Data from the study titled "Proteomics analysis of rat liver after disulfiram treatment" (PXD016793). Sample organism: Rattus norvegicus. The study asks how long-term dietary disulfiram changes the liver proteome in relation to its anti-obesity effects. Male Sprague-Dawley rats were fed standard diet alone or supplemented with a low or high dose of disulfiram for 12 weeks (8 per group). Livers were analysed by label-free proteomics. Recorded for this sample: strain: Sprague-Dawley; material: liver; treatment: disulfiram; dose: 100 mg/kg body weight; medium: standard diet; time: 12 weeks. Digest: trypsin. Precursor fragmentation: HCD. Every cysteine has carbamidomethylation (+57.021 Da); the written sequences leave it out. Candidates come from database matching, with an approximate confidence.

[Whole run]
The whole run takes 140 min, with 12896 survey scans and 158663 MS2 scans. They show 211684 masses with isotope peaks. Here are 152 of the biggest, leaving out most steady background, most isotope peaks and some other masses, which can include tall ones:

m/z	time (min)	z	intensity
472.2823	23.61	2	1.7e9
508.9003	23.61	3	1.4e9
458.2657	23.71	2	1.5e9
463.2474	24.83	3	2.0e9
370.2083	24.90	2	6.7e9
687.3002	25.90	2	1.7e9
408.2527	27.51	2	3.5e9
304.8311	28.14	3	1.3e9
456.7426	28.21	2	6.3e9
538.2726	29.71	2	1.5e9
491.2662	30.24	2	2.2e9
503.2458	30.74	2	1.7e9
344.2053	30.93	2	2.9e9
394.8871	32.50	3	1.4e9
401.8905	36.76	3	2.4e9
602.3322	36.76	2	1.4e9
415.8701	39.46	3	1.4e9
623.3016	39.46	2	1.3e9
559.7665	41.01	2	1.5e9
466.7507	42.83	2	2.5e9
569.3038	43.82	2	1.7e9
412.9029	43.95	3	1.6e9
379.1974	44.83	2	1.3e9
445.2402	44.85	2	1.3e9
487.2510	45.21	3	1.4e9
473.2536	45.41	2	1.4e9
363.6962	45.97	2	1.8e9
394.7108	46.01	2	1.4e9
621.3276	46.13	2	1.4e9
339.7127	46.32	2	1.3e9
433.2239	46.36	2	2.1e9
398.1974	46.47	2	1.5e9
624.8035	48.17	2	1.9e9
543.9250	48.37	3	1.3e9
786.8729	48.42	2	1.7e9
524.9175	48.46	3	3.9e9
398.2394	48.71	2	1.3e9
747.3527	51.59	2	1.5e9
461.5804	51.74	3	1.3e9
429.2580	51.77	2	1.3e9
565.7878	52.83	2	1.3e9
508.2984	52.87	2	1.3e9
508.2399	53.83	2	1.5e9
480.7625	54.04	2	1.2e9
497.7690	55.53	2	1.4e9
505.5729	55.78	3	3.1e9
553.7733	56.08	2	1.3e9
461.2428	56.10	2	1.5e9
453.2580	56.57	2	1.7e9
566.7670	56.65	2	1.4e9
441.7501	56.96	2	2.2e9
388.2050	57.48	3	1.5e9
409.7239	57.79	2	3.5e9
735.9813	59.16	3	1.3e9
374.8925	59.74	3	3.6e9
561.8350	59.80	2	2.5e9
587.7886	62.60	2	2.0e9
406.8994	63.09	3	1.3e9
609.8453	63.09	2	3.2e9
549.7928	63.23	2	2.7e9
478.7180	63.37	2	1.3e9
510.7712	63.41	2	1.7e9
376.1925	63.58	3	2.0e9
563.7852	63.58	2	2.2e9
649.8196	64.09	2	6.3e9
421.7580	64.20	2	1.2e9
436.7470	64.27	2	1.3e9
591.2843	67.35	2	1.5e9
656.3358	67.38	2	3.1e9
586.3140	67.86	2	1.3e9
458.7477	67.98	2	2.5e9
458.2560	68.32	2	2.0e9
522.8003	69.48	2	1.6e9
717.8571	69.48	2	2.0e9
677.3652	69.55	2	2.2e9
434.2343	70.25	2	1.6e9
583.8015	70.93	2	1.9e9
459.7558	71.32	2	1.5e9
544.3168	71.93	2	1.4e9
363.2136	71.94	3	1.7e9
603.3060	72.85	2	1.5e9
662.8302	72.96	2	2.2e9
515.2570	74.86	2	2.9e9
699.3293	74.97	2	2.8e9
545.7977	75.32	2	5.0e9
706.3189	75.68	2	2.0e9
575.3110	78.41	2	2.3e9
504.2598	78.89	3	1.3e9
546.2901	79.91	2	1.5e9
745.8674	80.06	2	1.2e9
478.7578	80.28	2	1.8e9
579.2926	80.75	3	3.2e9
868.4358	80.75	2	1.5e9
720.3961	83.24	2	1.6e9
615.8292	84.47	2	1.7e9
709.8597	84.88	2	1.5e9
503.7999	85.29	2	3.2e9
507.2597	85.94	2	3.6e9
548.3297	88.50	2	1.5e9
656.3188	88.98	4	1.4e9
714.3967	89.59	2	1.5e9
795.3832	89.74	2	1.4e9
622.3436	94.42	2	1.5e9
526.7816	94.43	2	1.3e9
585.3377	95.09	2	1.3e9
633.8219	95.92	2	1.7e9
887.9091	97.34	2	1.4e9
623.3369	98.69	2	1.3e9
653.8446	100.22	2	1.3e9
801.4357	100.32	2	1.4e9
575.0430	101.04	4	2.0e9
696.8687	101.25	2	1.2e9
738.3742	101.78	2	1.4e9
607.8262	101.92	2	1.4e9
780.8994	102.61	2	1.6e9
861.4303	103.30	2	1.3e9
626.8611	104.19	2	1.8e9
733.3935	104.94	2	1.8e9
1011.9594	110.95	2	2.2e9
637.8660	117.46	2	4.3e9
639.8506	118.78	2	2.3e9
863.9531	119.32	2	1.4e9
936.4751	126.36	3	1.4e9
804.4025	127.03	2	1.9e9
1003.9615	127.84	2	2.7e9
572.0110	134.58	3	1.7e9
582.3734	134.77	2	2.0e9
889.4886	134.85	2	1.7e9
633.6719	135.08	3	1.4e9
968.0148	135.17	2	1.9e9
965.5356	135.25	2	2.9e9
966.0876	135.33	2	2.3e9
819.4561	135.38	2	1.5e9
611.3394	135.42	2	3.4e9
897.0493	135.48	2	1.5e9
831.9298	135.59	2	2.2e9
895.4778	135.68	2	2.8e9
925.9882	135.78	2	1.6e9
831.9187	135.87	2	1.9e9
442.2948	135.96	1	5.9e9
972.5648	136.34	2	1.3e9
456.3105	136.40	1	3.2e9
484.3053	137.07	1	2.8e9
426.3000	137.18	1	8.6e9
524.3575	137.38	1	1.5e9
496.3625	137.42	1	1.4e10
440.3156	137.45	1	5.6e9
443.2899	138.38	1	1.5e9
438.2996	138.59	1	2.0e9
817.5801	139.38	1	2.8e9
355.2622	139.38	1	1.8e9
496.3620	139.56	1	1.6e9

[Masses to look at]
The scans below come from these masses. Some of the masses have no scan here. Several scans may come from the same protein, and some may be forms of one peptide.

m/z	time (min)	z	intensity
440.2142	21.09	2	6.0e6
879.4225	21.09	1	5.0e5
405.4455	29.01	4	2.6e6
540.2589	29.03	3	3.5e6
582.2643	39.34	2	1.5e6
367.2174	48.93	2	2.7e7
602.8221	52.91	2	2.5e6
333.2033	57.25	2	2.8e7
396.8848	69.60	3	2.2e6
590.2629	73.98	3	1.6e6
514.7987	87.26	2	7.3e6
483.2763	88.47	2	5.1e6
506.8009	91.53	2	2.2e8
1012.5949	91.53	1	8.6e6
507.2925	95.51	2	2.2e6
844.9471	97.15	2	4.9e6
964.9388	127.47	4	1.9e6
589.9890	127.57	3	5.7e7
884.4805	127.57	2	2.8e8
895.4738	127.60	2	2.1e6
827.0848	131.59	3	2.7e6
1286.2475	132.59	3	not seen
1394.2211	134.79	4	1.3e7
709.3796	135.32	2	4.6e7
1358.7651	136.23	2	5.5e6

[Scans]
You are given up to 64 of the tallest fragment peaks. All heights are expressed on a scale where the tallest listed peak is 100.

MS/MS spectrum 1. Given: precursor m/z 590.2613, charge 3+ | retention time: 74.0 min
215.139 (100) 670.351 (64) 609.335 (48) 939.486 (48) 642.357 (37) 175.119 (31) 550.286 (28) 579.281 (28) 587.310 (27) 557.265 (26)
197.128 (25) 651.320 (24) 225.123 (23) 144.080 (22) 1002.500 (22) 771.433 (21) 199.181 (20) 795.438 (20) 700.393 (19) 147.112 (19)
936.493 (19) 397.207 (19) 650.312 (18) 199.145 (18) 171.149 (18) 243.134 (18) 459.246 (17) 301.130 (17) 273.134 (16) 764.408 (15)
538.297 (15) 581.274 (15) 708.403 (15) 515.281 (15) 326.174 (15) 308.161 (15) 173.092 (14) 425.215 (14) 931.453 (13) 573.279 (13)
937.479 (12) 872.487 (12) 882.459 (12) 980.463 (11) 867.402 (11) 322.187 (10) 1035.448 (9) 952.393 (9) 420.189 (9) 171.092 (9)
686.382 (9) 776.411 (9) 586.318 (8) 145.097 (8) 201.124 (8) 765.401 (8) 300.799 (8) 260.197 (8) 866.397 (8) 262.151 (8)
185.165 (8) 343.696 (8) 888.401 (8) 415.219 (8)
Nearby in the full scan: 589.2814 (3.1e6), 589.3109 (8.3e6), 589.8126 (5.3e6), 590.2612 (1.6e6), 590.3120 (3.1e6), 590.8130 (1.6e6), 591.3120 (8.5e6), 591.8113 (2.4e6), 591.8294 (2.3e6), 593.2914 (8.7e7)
Annotated peaks: 175.119 is y1, 322.187 is y2, 459.246 is y3, 587.310 is y4, 700.393 is y5, 771.433 is y6, 931.453 is y7, 581.274 is y9^2+, 301.130 is b2, 273.134 is a2
Rank 1: HYFCETCALQHFR - 0.99
Protein: Zinc finger protein 183 (Rnf113a2, A0A8I5ZN54)

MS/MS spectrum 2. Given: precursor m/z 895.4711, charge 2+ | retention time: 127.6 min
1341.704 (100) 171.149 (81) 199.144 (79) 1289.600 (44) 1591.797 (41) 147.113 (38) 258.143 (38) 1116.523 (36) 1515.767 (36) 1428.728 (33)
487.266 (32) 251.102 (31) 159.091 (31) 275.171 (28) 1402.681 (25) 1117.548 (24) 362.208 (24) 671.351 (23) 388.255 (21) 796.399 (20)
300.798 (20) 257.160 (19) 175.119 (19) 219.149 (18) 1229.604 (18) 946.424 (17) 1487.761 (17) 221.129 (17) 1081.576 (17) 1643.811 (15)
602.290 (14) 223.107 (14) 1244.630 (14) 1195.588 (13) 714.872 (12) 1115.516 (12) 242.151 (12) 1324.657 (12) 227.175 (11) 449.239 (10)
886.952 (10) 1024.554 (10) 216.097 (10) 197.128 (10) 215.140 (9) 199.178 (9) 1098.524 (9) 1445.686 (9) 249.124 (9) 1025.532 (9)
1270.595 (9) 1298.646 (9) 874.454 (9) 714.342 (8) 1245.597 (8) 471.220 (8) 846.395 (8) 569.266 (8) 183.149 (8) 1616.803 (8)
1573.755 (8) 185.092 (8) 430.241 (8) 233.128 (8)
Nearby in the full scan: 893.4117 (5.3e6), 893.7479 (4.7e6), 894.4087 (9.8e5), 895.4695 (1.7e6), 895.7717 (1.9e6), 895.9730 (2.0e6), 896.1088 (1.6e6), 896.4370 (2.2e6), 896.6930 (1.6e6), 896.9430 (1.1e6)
Annotated peaks: 147.113 is y1, 275.171 is y2, 388.255 is y3, 1024.554 is y9, 1081.576 is y10, 1244.630 is y11, 1341.704 is y12, 671.351 is y12^2+, 1428.728 is y13, 714.872 is y13^2+, 1591.797 is y14, 796.399 is y14^2+, 199.144 is b2, 362.208 is b3, 449.239 is b4, 1289.600 is b12, 1402.681 is b13, 1515.767 is b14, 1643.811 is b15, 257.160 is y2-H2O, 258.143 is y2-NH3, 1324.657 is y12-NH3, 171.149 is a2, 886.952 is prec-NH3^2+, 185.092 is internal-SP, 223.107 is internal-YS-CO, 227.175 is internal-IL, 242.151 is internal-LQ, 251.102 is internal-YS
Rank 1: VVYSPYGSLATEILQK and a sodium ion in place of a proton (+21.982 Da), position not fixed by the fragments - 0.90
Protein: UDP-glucuronosyltransferase 1A1 (Ugt1a1, Q64550)

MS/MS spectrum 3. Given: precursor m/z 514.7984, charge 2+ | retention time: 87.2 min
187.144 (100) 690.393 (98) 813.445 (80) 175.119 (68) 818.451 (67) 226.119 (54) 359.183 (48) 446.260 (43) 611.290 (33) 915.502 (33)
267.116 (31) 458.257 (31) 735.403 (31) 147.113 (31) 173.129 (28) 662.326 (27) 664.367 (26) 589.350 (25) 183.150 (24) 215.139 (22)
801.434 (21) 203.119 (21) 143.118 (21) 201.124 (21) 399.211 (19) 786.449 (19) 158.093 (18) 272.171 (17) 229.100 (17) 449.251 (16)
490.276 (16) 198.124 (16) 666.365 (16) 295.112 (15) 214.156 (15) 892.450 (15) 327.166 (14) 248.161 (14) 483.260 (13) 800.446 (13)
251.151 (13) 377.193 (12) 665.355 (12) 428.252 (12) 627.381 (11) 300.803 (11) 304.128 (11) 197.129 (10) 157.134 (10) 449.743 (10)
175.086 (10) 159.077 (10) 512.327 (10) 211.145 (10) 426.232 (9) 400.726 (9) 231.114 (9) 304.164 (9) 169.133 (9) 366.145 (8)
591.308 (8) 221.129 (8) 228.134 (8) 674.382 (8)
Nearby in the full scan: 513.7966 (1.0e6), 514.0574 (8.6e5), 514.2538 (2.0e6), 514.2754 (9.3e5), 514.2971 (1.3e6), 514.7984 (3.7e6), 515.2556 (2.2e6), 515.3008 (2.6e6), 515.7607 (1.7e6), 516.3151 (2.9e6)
Annotated peaks: 175.119 is y1, 377.193 is y2, 490.276 is y3, 589.350 is y4, 690.393 is y5, 818.451 is y6, 915.502 is y7, 458.257 is y7^2+, 211.145 is b2, 158.093 is y1-NH3, 359.183 is y2-H2O, 800.446 is y6-H2O, 801.434 is y6-NH3, 400.726 is y6-H2O^2+, 449.251 is y7-H2O^2+, 449.743 is y7-NH3^2+, 183.150 is a2, 327.166 is internal-PQT, 426.232 is internal-PQTV
Rank 1: IPQTVLW(ox)R - 0.90
Protein: UDP-glucuronosyltransferase 1A1 (Ugt1a1, Q64550)

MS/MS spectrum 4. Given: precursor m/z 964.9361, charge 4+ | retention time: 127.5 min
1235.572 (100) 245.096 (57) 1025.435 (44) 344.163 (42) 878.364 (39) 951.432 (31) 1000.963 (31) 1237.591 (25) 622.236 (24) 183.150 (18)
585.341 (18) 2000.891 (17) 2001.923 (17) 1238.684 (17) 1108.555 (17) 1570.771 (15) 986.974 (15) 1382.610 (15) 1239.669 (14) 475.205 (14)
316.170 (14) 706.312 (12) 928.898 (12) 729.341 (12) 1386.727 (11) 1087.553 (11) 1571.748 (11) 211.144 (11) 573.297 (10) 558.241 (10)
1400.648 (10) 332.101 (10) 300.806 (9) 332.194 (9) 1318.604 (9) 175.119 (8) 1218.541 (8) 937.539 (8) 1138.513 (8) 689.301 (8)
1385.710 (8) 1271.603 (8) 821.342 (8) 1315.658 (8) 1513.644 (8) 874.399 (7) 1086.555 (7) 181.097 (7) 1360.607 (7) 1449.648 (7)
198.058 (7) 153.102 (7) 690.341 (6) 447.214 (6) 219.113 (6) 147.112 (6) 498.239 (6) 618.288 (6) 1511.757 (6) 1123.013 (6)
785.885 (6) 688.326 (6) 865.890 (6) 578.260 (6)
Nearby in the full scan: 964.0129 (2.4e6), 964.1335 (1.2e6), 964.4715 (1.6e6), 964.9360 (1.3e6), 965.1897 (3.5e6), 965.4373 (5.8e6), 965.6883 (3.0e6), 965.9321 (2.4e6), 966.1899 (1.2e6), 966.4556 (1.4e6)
Annotated peaks: 147.112 is y1, 447.214 is y4, 578.260 is y5, 706.312 is y6, 821.342 is y7, 878.364 is y8, 1025.435 is y9, 1138.513 is y10, 1235.572 is y11, 618.288 is y11^2+, 1382.610 is y12, 1513.644 is y13, 928.898 is y16^2+, 219.113 is b2, 332.194 is b3, 498.239 is b10^2+, 1108.555 is b11, 1271.603 is b12, 1400.648 is b13, 729.341 is b14^2+, 1570.771 is b15, 785.885 is b15^2+, 865.890 is b16^2+, 951.432 is b18^2+, 2000.891 is b19, 1000.963 is b19^2+, 1123.013 is b21^2+, 689.301 is y6-NH3, 1218.541 is y11-NH3, 1318.604 is y12-CH4SO, 1449.648 is y13-CH4SO, 183.150 is internal-PL-CO, 211.144 is internal-PL, 245.096 is internal-PM(ox), 332.101 is internal-CNG, 344.163 is internal-VPM(ox), 475.205 is internal-PM(ox)VM, 622.236 is internal-PM(ox)VMM(ox)
Rank 1: AFITHSGSHGIYEGICNGVPM(ox)VMM(ox)PLFGDQMDNAK - 0.85; AFITHSGSHGIYEGICNGVPM(ox)VM(ox)MPLFGDQMDNAK - 0.15
Protein: UDP-glucuronosyltransferase 1A1 (Ugt1a1, Q64550) (or a close relative)
Probable co-eluting peptide: IAVGSDADIVIWDPEATR, 2+, precursor 964.49. Ions: 175.119 is y1, 573.297 is y5, 688.326 is y6, 874.399 is y7, 1086.555 is y9, 1385.710 is y12

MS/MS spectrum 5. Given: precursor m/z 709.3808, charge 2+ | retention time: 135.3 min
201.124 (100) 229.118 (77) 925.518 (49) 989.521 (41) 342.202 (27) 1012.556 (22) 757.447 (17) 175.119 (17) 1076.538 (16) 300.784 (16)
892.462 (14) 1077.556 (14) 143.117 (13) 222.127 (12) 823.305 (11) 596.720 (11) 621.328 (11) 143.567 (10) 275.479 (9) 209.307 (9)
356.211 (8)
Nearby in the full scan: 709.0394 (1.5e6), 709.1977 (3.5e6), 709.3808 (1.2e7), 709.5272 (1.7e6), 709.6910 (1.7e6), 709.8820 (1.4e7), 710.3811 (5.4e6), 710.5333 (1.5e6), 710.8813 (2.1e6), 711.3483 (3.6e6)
Annotated peaks: 175.119 is y1, 892.462 is y7, 989.521 is y8, 1076.538 is y9, 229.118 is b2, 342.202 is b3, 925.518 is y8-CH4SO, 1012.556 is y9-CH4SO, 201.124 is a2
Rank 1: DLLSPASIWLM(ox)R - 0.99
Protein: UDP-glucuronosyltransferase 1A1 (Ugt1a1, Q64550)

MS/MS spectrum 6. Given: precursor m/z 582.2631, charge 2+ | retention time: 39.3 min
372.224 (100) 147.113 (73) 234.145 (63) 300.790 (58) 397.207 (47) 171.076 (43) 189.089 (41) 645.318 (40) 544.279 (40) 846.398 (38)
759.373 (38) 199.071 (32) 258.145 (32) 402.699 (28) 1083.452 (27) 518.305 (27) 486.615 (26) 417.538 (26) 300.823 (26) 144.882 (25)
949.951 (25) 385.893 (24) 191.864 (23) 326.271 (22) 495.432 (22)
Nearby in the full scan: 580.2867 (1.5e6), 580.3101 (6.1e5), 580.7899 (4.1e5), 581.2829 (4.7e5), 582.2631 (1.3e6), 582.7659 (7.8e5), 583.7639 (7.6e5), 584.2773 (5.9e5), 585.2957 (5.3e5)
Annotated peaks: 147.113 is y1, 234.145 is y2, 397.207 is y3, 544.279 is y4, 645.318 is y5, 759.373 is y6, 846.398 is y7, 199.071 is b2-H2O, 189.089 is a2
Rank 1: ESTSNTFYSK - 0.99
Protein: Golgin subfamily A member 5 (Golga5, Q3ZU82)

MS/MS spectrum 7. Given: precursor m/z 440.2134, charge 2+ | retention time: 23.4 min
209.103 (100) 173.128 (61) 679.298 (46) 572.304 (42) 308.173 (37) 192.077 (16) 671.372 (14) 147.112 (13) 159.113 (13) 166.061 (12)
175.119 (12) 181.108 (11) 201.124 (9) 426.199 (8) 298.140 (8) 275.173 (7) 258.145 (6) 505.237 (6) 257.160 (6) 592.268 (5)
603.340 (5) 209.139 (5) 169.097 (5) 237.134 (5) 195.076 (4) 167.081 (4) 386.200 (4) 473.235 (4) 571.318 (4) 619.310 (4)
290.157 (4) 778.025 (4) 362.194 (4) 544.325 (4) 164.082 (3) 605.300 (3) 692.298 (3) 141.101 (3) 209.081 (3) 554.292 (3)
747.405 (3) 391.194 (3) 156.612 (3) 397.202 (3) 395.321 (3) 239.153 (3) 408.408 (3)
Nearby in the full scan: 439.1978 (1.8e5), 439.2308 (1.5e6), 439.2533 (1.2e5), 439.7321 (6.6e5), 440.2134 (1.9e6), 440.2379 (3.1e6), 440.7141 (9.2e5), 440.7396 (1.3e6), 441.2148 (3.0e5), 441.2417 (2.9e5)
Annotated peaks: 175.119 is y1, 391.194 is y3, 505.237 is y4, 592.268 is y5, 679.298 is y6, 201.124 is b2, 173.128 is a2
Rank 1: SLSSNTDR - 0.98
Protein: UDP-glucuronosyltransferase 1A1 (Ugt1a1, Q64550)
Probable co-eluting peptide: AHVPAEQK, 2+, precursor 440.24. Ions: 147.112 is y1, 209.103 is b2, 275.173 is y2, 308.173 is b3, 572.304 is y5, 605.300 is b6, 671.372 is y6

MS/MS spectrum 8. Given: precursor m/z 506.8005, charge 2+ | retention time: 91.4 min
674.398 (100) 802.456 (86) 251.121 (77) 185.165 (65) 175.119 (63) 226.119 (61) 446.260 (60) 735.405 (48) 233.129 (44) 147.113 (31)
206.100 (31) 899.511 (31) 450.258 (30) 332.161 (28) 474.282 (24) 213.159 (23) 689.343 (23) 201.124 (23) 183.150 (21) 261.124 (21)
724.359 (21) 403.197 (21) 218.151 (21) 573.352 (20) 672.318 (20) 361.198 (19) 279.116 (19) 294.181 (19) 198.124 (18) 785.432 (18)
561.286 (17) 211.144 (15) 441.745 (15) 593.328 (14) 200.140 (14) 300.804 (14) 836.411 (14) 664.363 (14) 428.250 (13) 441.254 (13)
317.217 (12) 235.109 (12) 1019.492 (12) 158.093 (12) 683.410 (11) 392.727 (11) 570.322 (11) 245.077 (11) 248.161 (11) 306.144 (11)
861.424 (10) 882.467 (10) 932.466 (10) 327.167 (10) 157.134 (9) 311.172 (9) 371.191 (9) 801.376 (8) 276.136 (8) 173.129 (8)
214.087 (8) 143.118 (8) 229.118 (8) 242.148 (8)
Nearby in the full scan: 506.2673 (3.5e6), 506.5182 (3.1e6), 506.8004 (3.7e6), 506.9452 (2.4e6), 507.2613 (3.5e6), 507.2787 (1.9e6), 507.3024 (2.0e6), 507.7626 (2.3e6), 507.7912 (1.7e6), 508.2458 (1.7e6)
Against scan 3, the neutral mass is about 16.00 Da lighter. Recurring here: scan 3's b2 and y1. Moved by the same mass: scan 3's y2 to 361.198, y3 to 474.282, y4 to 573.352, y5 to 674.398, y6 to 802.456.
Annotated peaks: 175.119 is y1, 361.198 is y2, 474.282 is y3, 573.352 is y4, 674.398 is y5, 802.456 is y6, 899.511 is y7, 450.258 is y7^2+, 211.144 is b2, 158.093 is y1-NH3, 785.432 is y6-NH3, 392.727 is y6-H2O^2+, 441.254 is y7-H2O^2+, 441.745 is y7-NH3^2+, 183.150 is a2, 327.167 is internal-PQT
Rank 1: IPQTVLWR - 0.99
Protein: UDP-glucuronosyltransferase 1A1 (Ugt1a1, Q64550)
Probable co-eluting peptide: AKLEQLFQDEVAK, 3+, precursor 506.95. Ions: 147.113 is y1, 200.140 is b2, 218.151 is y2, 317.217 is y3, 446.260 is y4, 561.286 is y5, 570.322 is b5, 683.410 is b6, 689.343 is y6, 836.411 is y7

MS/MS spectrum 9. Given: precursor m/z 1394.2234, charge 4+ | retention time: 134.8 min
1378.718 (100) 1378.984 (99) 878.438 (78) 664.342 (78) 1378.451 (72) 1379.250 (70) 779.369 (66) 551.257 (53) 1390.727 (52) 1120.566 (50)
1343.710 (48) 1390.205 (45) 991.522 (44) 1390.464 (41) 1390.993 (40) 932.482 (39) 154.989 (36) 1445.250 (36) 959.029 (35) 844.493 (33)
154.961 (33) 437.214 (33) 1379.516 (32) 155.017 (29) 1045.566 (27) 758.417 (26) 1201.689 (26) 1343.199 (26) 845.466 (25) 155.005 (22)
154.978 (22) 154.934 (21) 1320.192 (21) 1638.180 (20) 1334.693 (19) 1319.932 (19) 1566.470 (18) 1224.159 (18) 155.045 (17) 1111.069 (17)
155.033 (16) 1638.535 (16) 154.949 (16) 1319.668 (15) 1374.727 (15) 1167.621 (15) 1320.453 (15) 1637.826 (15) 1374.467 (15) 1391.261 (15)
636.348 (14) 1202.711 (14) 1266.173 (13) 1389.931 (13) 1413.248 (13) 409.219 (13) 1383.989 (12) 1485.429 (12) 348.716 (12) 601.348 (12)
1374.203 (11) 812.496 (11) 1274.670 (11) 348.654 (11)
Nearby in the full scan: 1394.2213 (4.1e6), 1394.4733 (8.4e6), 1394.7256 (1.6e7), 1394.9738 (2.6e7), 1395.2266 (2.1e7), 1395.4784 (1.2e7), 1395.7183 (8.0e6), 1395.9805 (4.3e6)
Annotated peaks: -
Rank 1: unassigned

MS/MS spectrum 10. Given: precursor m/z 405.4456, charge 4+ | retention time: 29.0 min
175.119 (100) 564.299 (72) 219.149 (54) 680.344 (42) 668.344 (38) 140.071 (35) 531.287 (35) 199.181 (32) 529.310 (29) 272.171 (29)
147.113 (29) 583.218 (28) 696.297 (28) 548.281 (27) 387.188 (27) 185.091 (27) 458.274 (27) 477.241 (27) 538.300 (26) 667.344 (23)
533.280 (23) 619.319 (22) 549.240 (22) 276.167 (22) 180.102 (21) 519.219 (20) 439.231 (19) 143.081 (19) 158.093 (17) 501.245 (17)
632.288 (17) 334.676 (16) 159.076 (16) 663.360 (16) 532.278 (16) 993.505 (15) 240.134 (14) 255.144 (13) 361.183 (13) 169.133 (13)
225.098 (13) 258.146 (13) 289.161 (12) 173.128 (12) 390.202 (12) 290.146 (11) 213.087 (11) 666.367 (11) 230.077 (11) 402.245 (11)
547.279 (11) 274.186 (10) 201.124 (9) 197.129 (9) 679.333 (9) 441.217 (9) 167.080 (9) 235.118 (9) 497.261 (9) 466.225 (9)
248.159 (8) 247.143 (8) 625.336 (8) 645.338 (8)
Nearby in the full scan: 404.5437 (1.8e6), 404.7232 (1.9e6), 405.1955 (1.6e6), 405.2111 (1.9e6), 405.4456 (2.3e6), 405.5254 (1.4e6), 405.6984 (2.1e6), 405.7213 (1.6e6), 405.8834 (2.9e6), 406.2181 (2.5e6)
Annotated peaks: 175.119 is y1, 272.171 is y2, 458.274 is y4, 529.310 is y5, 666.367 is y6, 993.505 is y9, 497.261 is y9^2+, 159.076 is b2, 158.093 is y1-NH3, 255.144 is y2-NH3, 230.077 is internal-GGD, 240.134 is internal-ASV-H2O, 258.146 is internal-ASV
Rank 1: TGGDASHPTEHASVPR - 0.90
Protein: Golgin subfamily A member 5 (Golga5, Q3ZU82)

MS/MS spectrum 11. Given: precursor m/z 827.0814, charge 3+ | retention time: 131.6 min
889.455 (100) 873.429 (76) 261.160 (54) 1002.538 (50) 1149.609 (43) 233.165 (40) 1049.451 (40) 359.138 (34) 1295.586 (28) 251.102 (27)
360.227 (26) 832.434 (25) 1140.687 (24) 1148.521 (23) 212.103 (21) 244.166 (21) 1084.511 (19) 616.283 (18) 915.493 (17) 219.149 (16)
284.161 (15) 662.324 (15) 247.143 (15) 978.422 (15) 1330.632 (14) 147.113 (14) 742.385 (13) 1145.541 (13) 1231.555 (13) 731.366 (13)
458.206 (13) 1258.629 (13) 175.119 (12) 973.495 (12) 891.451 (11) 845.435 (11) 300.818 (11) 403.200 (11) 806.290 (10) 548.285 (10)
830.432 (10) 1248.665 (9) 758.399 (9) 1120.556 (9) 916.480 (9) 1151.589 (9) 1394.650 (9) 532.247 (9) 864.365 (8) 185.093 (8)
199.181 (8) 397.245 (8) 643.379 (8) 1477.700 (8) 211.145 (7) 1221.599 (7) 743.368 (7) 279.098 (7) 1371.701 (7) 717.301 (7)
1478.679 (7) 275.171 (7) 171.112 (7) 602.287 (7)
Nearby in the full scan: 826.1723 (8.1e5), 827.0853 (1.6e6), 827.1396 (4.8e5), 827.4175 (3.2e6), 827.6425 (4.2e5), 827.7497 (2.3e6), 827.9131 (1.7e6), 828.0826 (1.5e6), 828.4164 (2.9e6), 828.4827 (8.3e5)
Annotated peaks: 147.113 is y1, 275.171 is y2, 548.285 is y4, 662.324 is y5, 832.434 is y7, 889.455 is y8, 1002.538 is y9, 1149.609 is y10, 1248.665 is y11, 279.098 is b2, 532.247 is b4, 742.385 is b6, 873.429 is b7, 1084.511 is b9, 1231.555 is b10, 616.283 is b10^2+, 1330.632 is b11, 1477.700 is b12, 251.102 is a2, 845.435 is a7, 171.112 is internal-IG, 211.145 is internal-PI, 212.103 is internal-PN, 219.149 is internal-VF-CO, 247.143 is internal-VF, 359.138 is internal-PNM(ox), 458.206 is internal-PNM(ox)V
Rank 1: DYPRPIMPNM(ox)VFIGGINCLQK - 0.99
Protein: UDP-glucuronosyltransferase 1A1 (Ugt1a1, Q64550)
Probable co-eluting peptide: FLVFVANFDENDPK, 2+, precursor 827.91. Ions: 244.166 is y2, 261.160 is b2, 360.227 is b3, 717.301 is y6, 978.422 is y8, 1049.451 is y9, 1148.521 is y10, 1295.586 is y11, 1394.650 is y12

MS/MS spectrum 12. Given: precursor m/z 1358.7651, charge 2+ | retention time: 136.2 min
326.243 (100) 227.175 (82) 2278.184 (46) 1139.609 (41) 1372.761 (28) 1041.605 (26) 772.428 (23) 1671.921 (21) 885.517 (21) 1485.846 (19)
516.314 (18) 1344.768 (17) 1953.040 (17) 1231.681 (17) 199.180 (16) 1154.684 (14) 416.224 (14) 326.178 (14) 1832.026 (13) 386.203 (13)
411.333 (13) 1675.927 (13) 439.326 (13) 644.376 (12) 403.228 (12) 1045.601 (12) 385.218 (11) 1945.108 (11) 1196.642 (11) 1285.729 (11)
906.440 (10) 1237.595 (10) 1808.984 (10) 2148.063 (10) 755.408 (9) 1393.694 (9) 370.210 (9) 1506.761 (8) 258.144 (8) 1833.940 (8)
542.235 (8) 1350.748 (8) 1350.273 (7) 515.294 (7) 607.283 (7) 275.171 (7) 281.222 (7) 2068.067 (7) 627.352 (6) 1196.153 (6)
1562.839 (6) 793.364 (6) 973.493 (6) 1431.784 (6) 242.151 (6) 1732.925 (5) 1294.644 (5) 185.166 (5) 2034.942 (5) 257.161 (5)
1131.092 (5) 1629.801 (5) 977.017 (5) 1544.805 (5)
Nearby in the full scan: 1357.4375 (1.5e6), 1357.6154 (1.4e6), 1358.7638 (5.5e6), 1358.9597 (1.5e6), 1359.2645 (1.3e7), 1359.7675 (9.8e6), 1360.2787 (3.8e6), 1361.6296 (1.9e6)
Annotated peaks: 275.171 is y2, 403.228 is y3, 516.314 is y4, 644.376 is y5, 772.428 is y6, 885.517 is y7, 1041.605 is y9, 1154.684 is y10, 1285.729 is y11, 1372.761 is y12, 1485.846 is y13, 1671.921 is y14, 1808.984 is y15, 1953.040 is y17, 977.017 is y17^2+, 2068.067 is y18, 2278.184 is y20, 1139.609 is y20^2+, 1196.153 is y21^2+, 227.175 is b2, 326.243 is b3, 439.326 is b4, 1045.601 is b10, 1231.681 is b11, 1344.768 is b12, 1431.784 is b13, 1562.839 is b14, 1675.927 is b15, 1732.925 is b16, 1832.026 is b17, 1945.108 is b18, 257.161 is y2-H2O, 258.144 is y2-NH3, 385.218 is y3-H2O, 386.203 is y3-NH3, 627.352 is y5-NH3, 755.408 is y6-NH3, 1131.092 is y20-NH3^2+, 199.180 is a2, 411.333 is a4, 242.151 is internal-IQ, 370.210 is internal-IQQ, 607.283 is internal-PIDGSH
Rank 1: LLVIPIDGSHWLSMLGVIQQLQQK - 0.99
Protein: UDP-glucuronosyltransferase 1A1 (Ugt1a1, Q64550)

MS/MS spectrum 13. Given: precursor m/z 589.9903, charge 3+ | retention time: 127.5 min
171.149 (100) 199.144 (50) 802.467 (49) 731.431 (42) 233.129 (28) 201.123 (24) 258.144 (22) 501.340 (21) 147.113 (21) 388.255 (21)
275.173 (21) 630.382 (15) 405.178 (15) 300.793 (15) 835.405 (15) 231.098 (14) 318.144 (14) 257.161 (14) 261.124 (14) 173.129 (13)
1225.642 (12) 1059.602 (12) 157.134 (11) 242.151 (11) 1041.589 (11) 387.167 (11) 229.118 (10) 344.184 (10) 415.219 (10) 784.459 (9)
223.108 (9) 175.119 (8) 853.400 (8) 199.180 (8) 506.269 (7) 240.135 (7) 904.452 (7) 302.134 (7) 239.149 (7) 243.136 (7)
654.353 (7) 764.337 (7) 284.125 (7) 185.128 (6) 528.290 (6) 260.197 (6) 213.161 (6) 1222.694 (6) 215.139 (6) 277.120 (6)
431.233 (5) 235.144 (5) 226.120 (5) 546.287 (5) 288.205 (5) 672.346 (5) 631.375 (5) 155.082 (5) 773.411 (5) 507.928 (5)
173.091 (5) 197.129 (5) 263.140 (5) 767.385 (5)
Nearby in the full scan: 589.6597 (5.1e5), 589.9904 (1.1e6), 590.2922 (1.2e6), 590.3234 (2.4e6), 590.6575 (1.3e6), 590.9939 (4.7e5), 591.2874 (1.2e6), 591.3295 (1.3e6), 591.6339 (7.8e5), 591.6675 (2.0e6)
Against scan 2, this peptide measures about 21.98 Da lighter. Recurring here: that scan's b2, y1, y2 and y3. Shifted by that mass: scan 2's y10 to 1059.602.
Annotated peaks: 147.113 is y1, 275.173 is y2, 388.255 is y3, 501.340 is y4, 630.382 is y5, 731.431 is y6, 802.467 is y7, 1059.602 is y10, 199.144 is b2, 546.287 is b5, 257.161 is y2-H2O, 258.144 is y2-NH3, 784.459 is y7-H2O, 1041.589 is y10-H2O, 431.233 is b4-H2O, 835.405 is b8-H2O, 171.149 is a2, 155.082 is internal-AT-H2O, 157.134 is internal-LA-CO, 173.091 is internal-AT, 173.129 is internal-SL-CO, 185.128 is internal-LA, 201.123 is internal-SL, 215.139 is internal-EI-CO, 231.098 is internal-TE, 233.129 is internal-PY-CO, 235.144 is internal-VY-CO, 242.151 is internal-LQ, 243.136 is internal-EI, 261.124 is internal-PY, 263.140 is internal-VY, 284.125 is internal-ATE-H2O, 302.134 is internal-ATE, 318.144 is internal-PYG, 344.184 is internal-TEI, 405.178 is internal-SPYG, 415.219 is internal-LATE
Rank 1: VVYSPYGSLATEILQK - 0.99
Protein: UDP-glucuronosyltransferase 1A1 (Ugt1a1, Q64550)

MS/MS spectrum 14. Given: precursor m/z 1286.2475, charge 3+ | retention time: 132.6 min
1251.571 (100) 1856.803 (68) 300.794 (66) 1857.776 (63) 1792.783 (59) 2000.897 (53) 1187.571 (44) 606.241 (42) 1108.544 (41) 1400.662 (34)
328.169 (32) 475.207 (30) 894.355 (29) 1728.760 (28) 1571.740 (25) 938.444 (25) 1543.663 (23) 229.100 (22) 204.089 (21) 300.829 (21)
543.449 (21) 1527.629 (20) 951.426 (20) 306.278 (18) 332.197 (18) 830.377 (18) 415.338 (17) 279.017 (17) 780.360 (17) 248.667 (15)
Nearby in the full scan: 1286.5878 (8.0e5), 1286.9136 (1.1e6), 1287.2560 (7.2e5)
Annotated peaks: 894.355 is y8, 1251.571 is y11, 1856.803 is y16, 332.197 is b3, 938.444 is b9, 1108.544 is b11, 1400.662 is b13, 951.426 is b18^2+, 2000.897 is b19, 1187.571 is y11-CH4SO, 328.169 is internal-VPM, 606.241 is internal-PMVM(ox)M
Rank 1: AFITHSGSHGIYEGICNGVPMVM(ox)MPLFGDQM(ox)DNAK - 0.25; AFITHSGSHGIYEGICNGVPMVMM(ox)PLFGDQM(ox)DNAK - 0.25; AFITHSGSHGIYEGICNGVPM(ox)VMMPLFGDQM(ox)DNAK - 0.05
Protein: UDP-glucuronosyltransferase 1A1 (Ugt1a1, Q64550) (or a close relative), if the peptide is right

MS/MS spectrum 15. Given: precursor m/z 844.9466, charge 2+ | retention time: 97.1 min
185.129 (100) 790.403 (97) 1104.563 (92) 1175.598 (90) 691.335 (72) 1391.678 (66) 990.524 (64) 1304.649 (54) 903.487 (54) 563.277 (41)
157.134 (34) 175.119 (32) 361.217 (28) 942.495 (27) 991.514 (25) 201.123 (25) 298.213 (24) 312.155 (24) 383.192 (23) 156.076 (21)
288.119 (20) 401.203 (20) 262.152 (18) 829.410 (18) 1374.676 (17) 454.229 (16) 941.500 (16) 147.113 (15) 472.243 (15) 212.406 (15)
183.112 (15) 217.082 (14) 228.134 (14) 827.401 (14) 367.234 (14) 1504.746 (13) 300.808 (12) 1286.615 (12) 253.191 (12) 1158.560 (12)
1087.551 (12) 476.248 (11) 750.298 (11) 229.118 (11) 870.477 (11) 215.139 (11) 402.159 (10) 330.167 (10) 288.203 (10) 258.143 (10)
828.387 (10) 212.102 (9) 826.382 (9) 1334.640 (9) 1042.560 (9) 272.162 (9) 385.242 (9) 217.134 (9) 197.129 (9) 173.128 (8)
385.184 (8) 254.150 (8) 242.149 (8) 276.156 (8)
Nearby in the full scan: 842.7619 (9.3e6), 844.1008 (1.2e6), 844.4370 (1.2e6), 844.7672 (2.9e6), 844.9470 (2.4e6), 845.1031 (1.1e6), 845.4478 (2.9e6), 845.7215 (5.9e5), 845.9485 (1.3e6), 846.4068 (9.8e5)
Annotated peaks: 175.119 is y1, 262.152 is y2, 361.217 is y3, 476.248 is y4, 563.277 is y5, 691.335 is y6, 790.403 is y7, 903.487 is y8, 990.524 is y9, 1104.563 is y10, 1175.598 is y11, 1304.649 is y12, 1391.678 is y13, 1504.746 is y14, 185.129 is b2, 298.213 is b3, 385.242 is b4, 1087.551 is y10-NH3, 1158.560 is y11-NH3, 1286.615 is y12-H2O, 367.234 is b4-H2O, 157.134 is a2, 173.128 is internal-LS-CO, 183.112 is internal-LS-H2O, 201.123 is internal-LS, 217.082 is internal-SE, 228.134 is internal-VQ, 254.150 is internal-ALS-H2O, 272.162 is internal-ALS, 288.119 is internal-SEA, 312.155 is internal-LSE-H2O, 330.167 is internal-LSE, 401.203 is internal-ALSE, 402.159 is internal-SEAN
Rank 1: LALSEANSLVQSDVSR - 0.99
Protein: Uncharacterized protein RGD1309188_predicted (Timm29, A6JNT6)

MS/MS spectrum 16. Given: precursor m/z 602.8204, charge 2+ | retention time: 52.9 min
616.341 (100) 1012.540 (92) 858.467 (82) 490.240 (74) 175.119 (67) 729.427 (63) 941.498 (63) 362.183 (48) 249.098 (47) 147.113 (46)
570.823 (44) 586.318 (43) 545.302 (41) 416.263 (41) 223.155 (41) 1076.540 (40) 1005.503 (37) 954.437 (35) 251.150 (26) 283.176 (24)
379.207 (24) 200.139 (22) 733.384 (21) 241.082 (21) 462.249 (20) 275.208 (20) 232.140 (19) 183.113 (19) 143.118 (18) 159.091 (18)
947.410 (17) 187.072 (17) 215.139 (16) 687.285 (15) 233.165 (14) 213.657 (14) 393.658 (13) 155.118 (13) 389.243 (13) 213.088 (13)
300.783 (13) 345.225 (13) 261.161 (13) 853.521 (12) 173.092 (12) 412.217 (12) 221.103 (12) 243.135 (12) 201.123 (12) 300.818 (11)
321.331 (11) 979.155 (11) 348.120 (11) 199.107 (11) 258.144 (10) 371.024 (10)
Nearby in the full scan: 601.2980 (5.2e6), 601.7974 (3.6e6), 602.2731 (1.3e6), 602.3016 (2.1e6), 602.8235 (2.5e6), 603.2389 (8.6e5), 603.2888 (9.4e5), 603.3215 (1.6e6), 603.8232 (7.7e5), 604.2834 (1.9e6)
Annotated peaks: 175.119 is y1, 232.140 is y2, 345.225 is y3, 416.263 is y4, 545.302 is y5, 616.341 is y6, 729.427 is y7, 858.467 is y8, 1005.503 is y9, 1076.540 is y10, 200.139 is b2, 1012.540 is y10-CH4SO, 183.113 is b2-NH3, 283.176 is b3-CH4SO, 412.217 is b4-CH4SO, 570.823 is prec-CH4SO^2+, 348.120 is internal-AM(ox)E
Rank 1: KAM(ox)EIAEALGR - 0.99
Protein: UDP-glucuronosyltransferase 1A1 (Ugt1a1, Q64550) (or a close relative)

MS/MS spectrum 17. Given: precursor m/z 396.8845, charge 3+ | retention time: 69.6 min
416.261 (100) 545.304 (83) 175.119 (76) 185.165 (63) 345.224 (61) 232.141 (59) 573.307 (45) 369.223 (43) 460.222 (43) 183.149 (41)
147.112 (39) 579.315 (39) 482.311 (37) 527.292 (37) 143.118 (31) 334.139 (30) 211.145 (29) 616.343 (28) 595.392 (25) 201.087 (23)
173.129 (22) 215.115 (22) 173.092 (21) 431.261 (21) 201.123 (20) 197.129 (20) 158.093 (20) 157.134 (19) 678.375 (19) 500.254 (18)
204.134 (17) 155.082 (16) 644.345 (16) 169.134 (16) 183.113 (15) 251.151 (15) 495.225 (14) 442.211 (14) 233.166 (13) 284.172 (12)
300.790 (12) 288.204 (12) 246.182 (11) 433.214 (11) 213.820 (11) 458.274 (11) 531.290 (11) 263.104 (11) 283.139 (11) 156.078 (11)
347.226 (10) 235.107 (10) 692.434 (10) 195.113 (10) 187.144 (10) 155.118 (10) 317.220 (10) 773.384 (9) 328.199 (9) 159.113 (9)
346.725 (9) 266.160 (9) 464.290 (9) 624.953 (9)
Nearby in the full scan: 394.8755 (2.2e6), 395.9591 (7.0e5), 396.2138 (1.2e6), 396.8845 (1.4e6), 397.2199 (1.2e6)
Compared with scan 16, the neutral mass is about 15.99 Da lighter. The peaks in common include scan 16's y1, y2, y3, y4, y5 and y6.
Annotated peaks: 175.119 is y1, 232.141 is y2, 345.224 is y3, 416.261 is y4, 545.304 is y5, 616.343 is y6, 460.222 is b4, 573.307 is b5, 644.345 is b6, 773.384 is b7, 158.093 is y1-NH3, 215.115 is y2-NH3, 328.199 is y3-NH3, 527.292 is y5-H2O, 183.113 is b2-NH3, 442.211 is b4-H2O, 173.092 is internal-AE-CO, 201.087 is internal-AE
Rank 1: KAMEIAEALGR - 0.99
Protein: UDP-glucuronosyltransferase 1A1 (Ugt1a1, Q64550) (or a close relative)

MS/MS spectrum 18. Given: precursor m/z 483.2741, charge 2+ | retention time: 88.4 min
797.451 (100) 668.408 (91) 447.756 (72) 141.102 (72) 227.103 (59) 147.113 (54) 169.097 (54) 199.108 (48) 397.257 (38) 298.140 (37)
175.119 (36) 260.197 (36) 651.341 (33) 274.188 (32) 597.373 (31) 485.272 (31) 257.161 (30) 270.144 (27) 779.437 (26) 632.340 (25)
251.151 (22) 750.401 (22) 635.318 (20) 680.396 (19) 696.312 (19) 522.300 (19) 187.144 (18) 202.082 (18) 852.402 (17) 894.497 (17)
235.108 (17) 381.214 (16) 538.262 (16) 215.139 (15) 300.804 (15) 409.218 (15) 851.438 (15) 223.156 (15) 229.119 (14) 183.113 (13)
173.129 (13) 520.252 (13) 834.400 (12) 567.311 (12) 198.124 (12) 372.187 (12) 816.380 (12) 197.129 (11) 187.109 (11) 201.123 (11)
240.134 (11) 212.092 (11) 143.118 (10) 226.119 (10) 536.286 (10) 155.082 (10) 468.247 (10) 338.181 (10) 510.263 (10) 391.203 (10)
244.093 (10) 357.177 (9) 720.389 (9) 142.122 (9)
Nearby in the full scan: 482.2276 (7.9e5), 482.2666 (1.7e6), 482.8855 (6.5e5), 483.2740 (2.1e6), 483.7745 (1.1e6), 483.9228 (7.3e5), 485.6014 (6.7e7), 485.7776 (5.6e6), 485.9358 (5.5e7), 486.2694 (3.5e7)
Annotated peaks: 147.113 is y1, 260.197 is y2, 397.257 is y3, 597.373 is y5, 668.408 is y6, 797.451 is y7, 894.497 is y8, 447.756 is y8^2+, 169.097 is b2, 298.140 is b3, 779.437 is y7-H2O, 141.102 is a2, 270.144 is a3, 173.129 is internal-SI-CO, 183.113 is internal-SI-H2O, 199.108 is internal-PE-CO, 201.123 is internal-SI, 223.156 is internal-IH-CO, 227.103 is internal-PE, 251.151 is internal-IH, 338.181 is internal-SIH, 409.218 is internal-ASIH, 635.318 is internal-PEASIH
Rank 1: APEASIHIK - 0.99
Protein: UDP-glucuronosyltransferase 1A1 (Ugt1a1, Q64550)

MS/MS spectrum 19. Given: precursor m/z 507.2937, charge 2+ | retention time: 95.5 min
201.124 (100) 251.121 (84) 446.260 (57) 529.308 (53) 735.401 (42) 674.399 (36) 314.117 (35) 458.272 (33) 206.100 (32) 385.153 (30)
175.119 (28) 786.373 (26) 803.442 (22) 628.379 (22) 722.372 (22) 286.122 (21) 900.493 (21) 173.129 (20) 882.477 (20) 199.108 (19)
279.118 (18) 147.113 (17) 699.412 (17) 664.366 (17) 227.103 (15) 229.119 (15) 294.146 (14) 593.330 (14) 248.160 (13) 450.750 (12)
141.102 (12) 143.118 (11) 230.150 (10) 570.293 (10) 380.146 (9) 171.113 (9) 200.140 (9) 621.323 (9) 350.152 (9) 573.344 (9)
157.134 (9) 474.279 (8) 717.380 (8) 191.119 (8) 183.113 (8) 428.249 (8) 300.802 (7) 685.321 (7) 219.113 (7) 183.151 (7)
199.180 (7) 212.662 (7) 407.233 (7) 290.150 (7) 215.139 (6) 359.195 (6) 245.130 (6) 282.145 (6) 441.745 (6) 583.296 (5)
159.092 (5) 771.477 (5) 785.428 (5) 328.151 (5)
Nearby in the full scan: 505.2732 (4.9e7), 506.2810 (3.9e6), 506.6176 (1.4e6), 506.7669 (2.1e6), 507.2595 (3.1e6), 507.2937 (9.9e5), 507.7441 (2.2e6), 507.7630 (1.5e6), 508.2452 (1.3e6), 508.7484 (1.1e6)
Against scan 8, this peptide measures about 0.99 Da heavier. Shared peaks include that scan's y1, y3 and y5. Moved by the same mass, divided by the ion's charge: that scan's y6 to 803.442, y7 to 900.493, y7^2+ to 450.750.
Annotated peaks: 175.119 is y1, 474.279 is y3, 674.399 is y5, 803.442 is y6, 900.493 is y7, 450.750 is y7^2+, 785.428 is y6-H2O, 882.477 is y7-H2O, 441.745 is y7-H2O^2+, 183.151 is a2, 159.092 is imm W
Rank 1: IPQ(deam)TVLWR - 0.99
Protein: UDP-glucuronosyltransferase 1A1 (Ugt1a1, Q64550)

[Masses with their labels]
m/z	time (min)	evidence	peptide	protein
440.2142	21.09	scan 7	SLSSNTDR	Ugt1a1
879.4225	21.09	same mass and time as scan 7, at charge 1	SLSSNTDR	Ugt1a1
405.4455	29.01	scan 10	TGGDASHPTEHASVPR	Golga5
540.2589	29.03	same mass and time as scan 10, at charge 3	TGGDASHPTEHASVPR	Golga5
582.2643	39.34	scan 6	ESTSNTFYSK	Golga5
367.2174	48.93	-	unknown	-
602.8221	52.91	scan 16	KAM(ox)EIAEALGR	Ugt1a1 (or a close relative)
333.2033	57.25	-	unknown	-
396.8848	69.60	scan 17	KAMEIAEALGR	Ugt1a1 (or a close relative)
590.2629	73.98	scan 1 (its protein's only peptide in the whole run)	HYFCETCALQHFR	Rnf113a2 (rests on one peptide)
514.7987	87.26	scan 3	IPQTVLW(ox)R	Ugt1a1
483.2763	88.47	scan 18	APEASIHIK	Ugt1a1
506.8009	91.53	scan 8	IPQTVLWR	Ugt1a1
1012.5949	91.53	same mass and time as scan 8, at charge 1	IPQTVLWR	Ugt1a1
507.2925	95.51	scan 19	IPQ(deam)TVLWR	Ugt1a1
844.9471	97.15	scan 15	LALSEANSLVQSDVSR	Timm29
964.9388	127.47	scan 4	AFITHSGSHGIYEGICNGVPM(ox)VMM(ox)PLFGDQMDNAK (site uncertain)	Ugt1a1 (or a close relative)
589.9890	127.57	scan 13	VVYSPYGSLATEILQK	Ugt1a1
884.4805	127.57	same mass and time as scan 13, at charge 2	VVYSPYGSLATEILQK	Ugt1a1
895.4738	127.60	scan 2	VVYSPYGSLATEILQK + a sodium ion in place of a proton (+21.982 Da) (site open)	Ugt1a1
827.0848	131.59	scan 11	DYPRPIMPNM(ox)VFIGGINCLQK	Ugt1a1
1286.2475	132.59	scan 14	AFITHSGSHGIYEGICNGVPMVM(ox)MPLFGDQM(ox)DNAK (only a guess)	Ugt1a1 (or a close relative), if the peptide is right
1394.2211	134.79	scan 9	unknown	-
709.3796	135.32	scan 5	DLLSPASIWLM(ox)R	Ugt1a1
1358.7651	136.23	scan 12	LLVIPIDGSHWLSMLGVIQQLQQK	Ugt1a1

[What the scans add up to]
- Scans 2, 3, 4, 5, 7, 8, 11, 12, 13, 16, 17, 18 and 19: 9 peptides of UDP-glucuronosyltransferase 1A1 (Ugt1a1, Q64550). These scans cover residues 32-55, 63-71, 198-205, 227-242, 248-259, 265-285, 320-338 and 370-404 of its 535 residues. 2 of the peptides could also come from a close relative. Scan 14 may belong here too.
- Scans 6 and 10: 2 peptides of Golgin subfamily A member 5 (Golga5, Q3ZU82). These scans cover residues 29-38 and 90-105 of its 728 residues.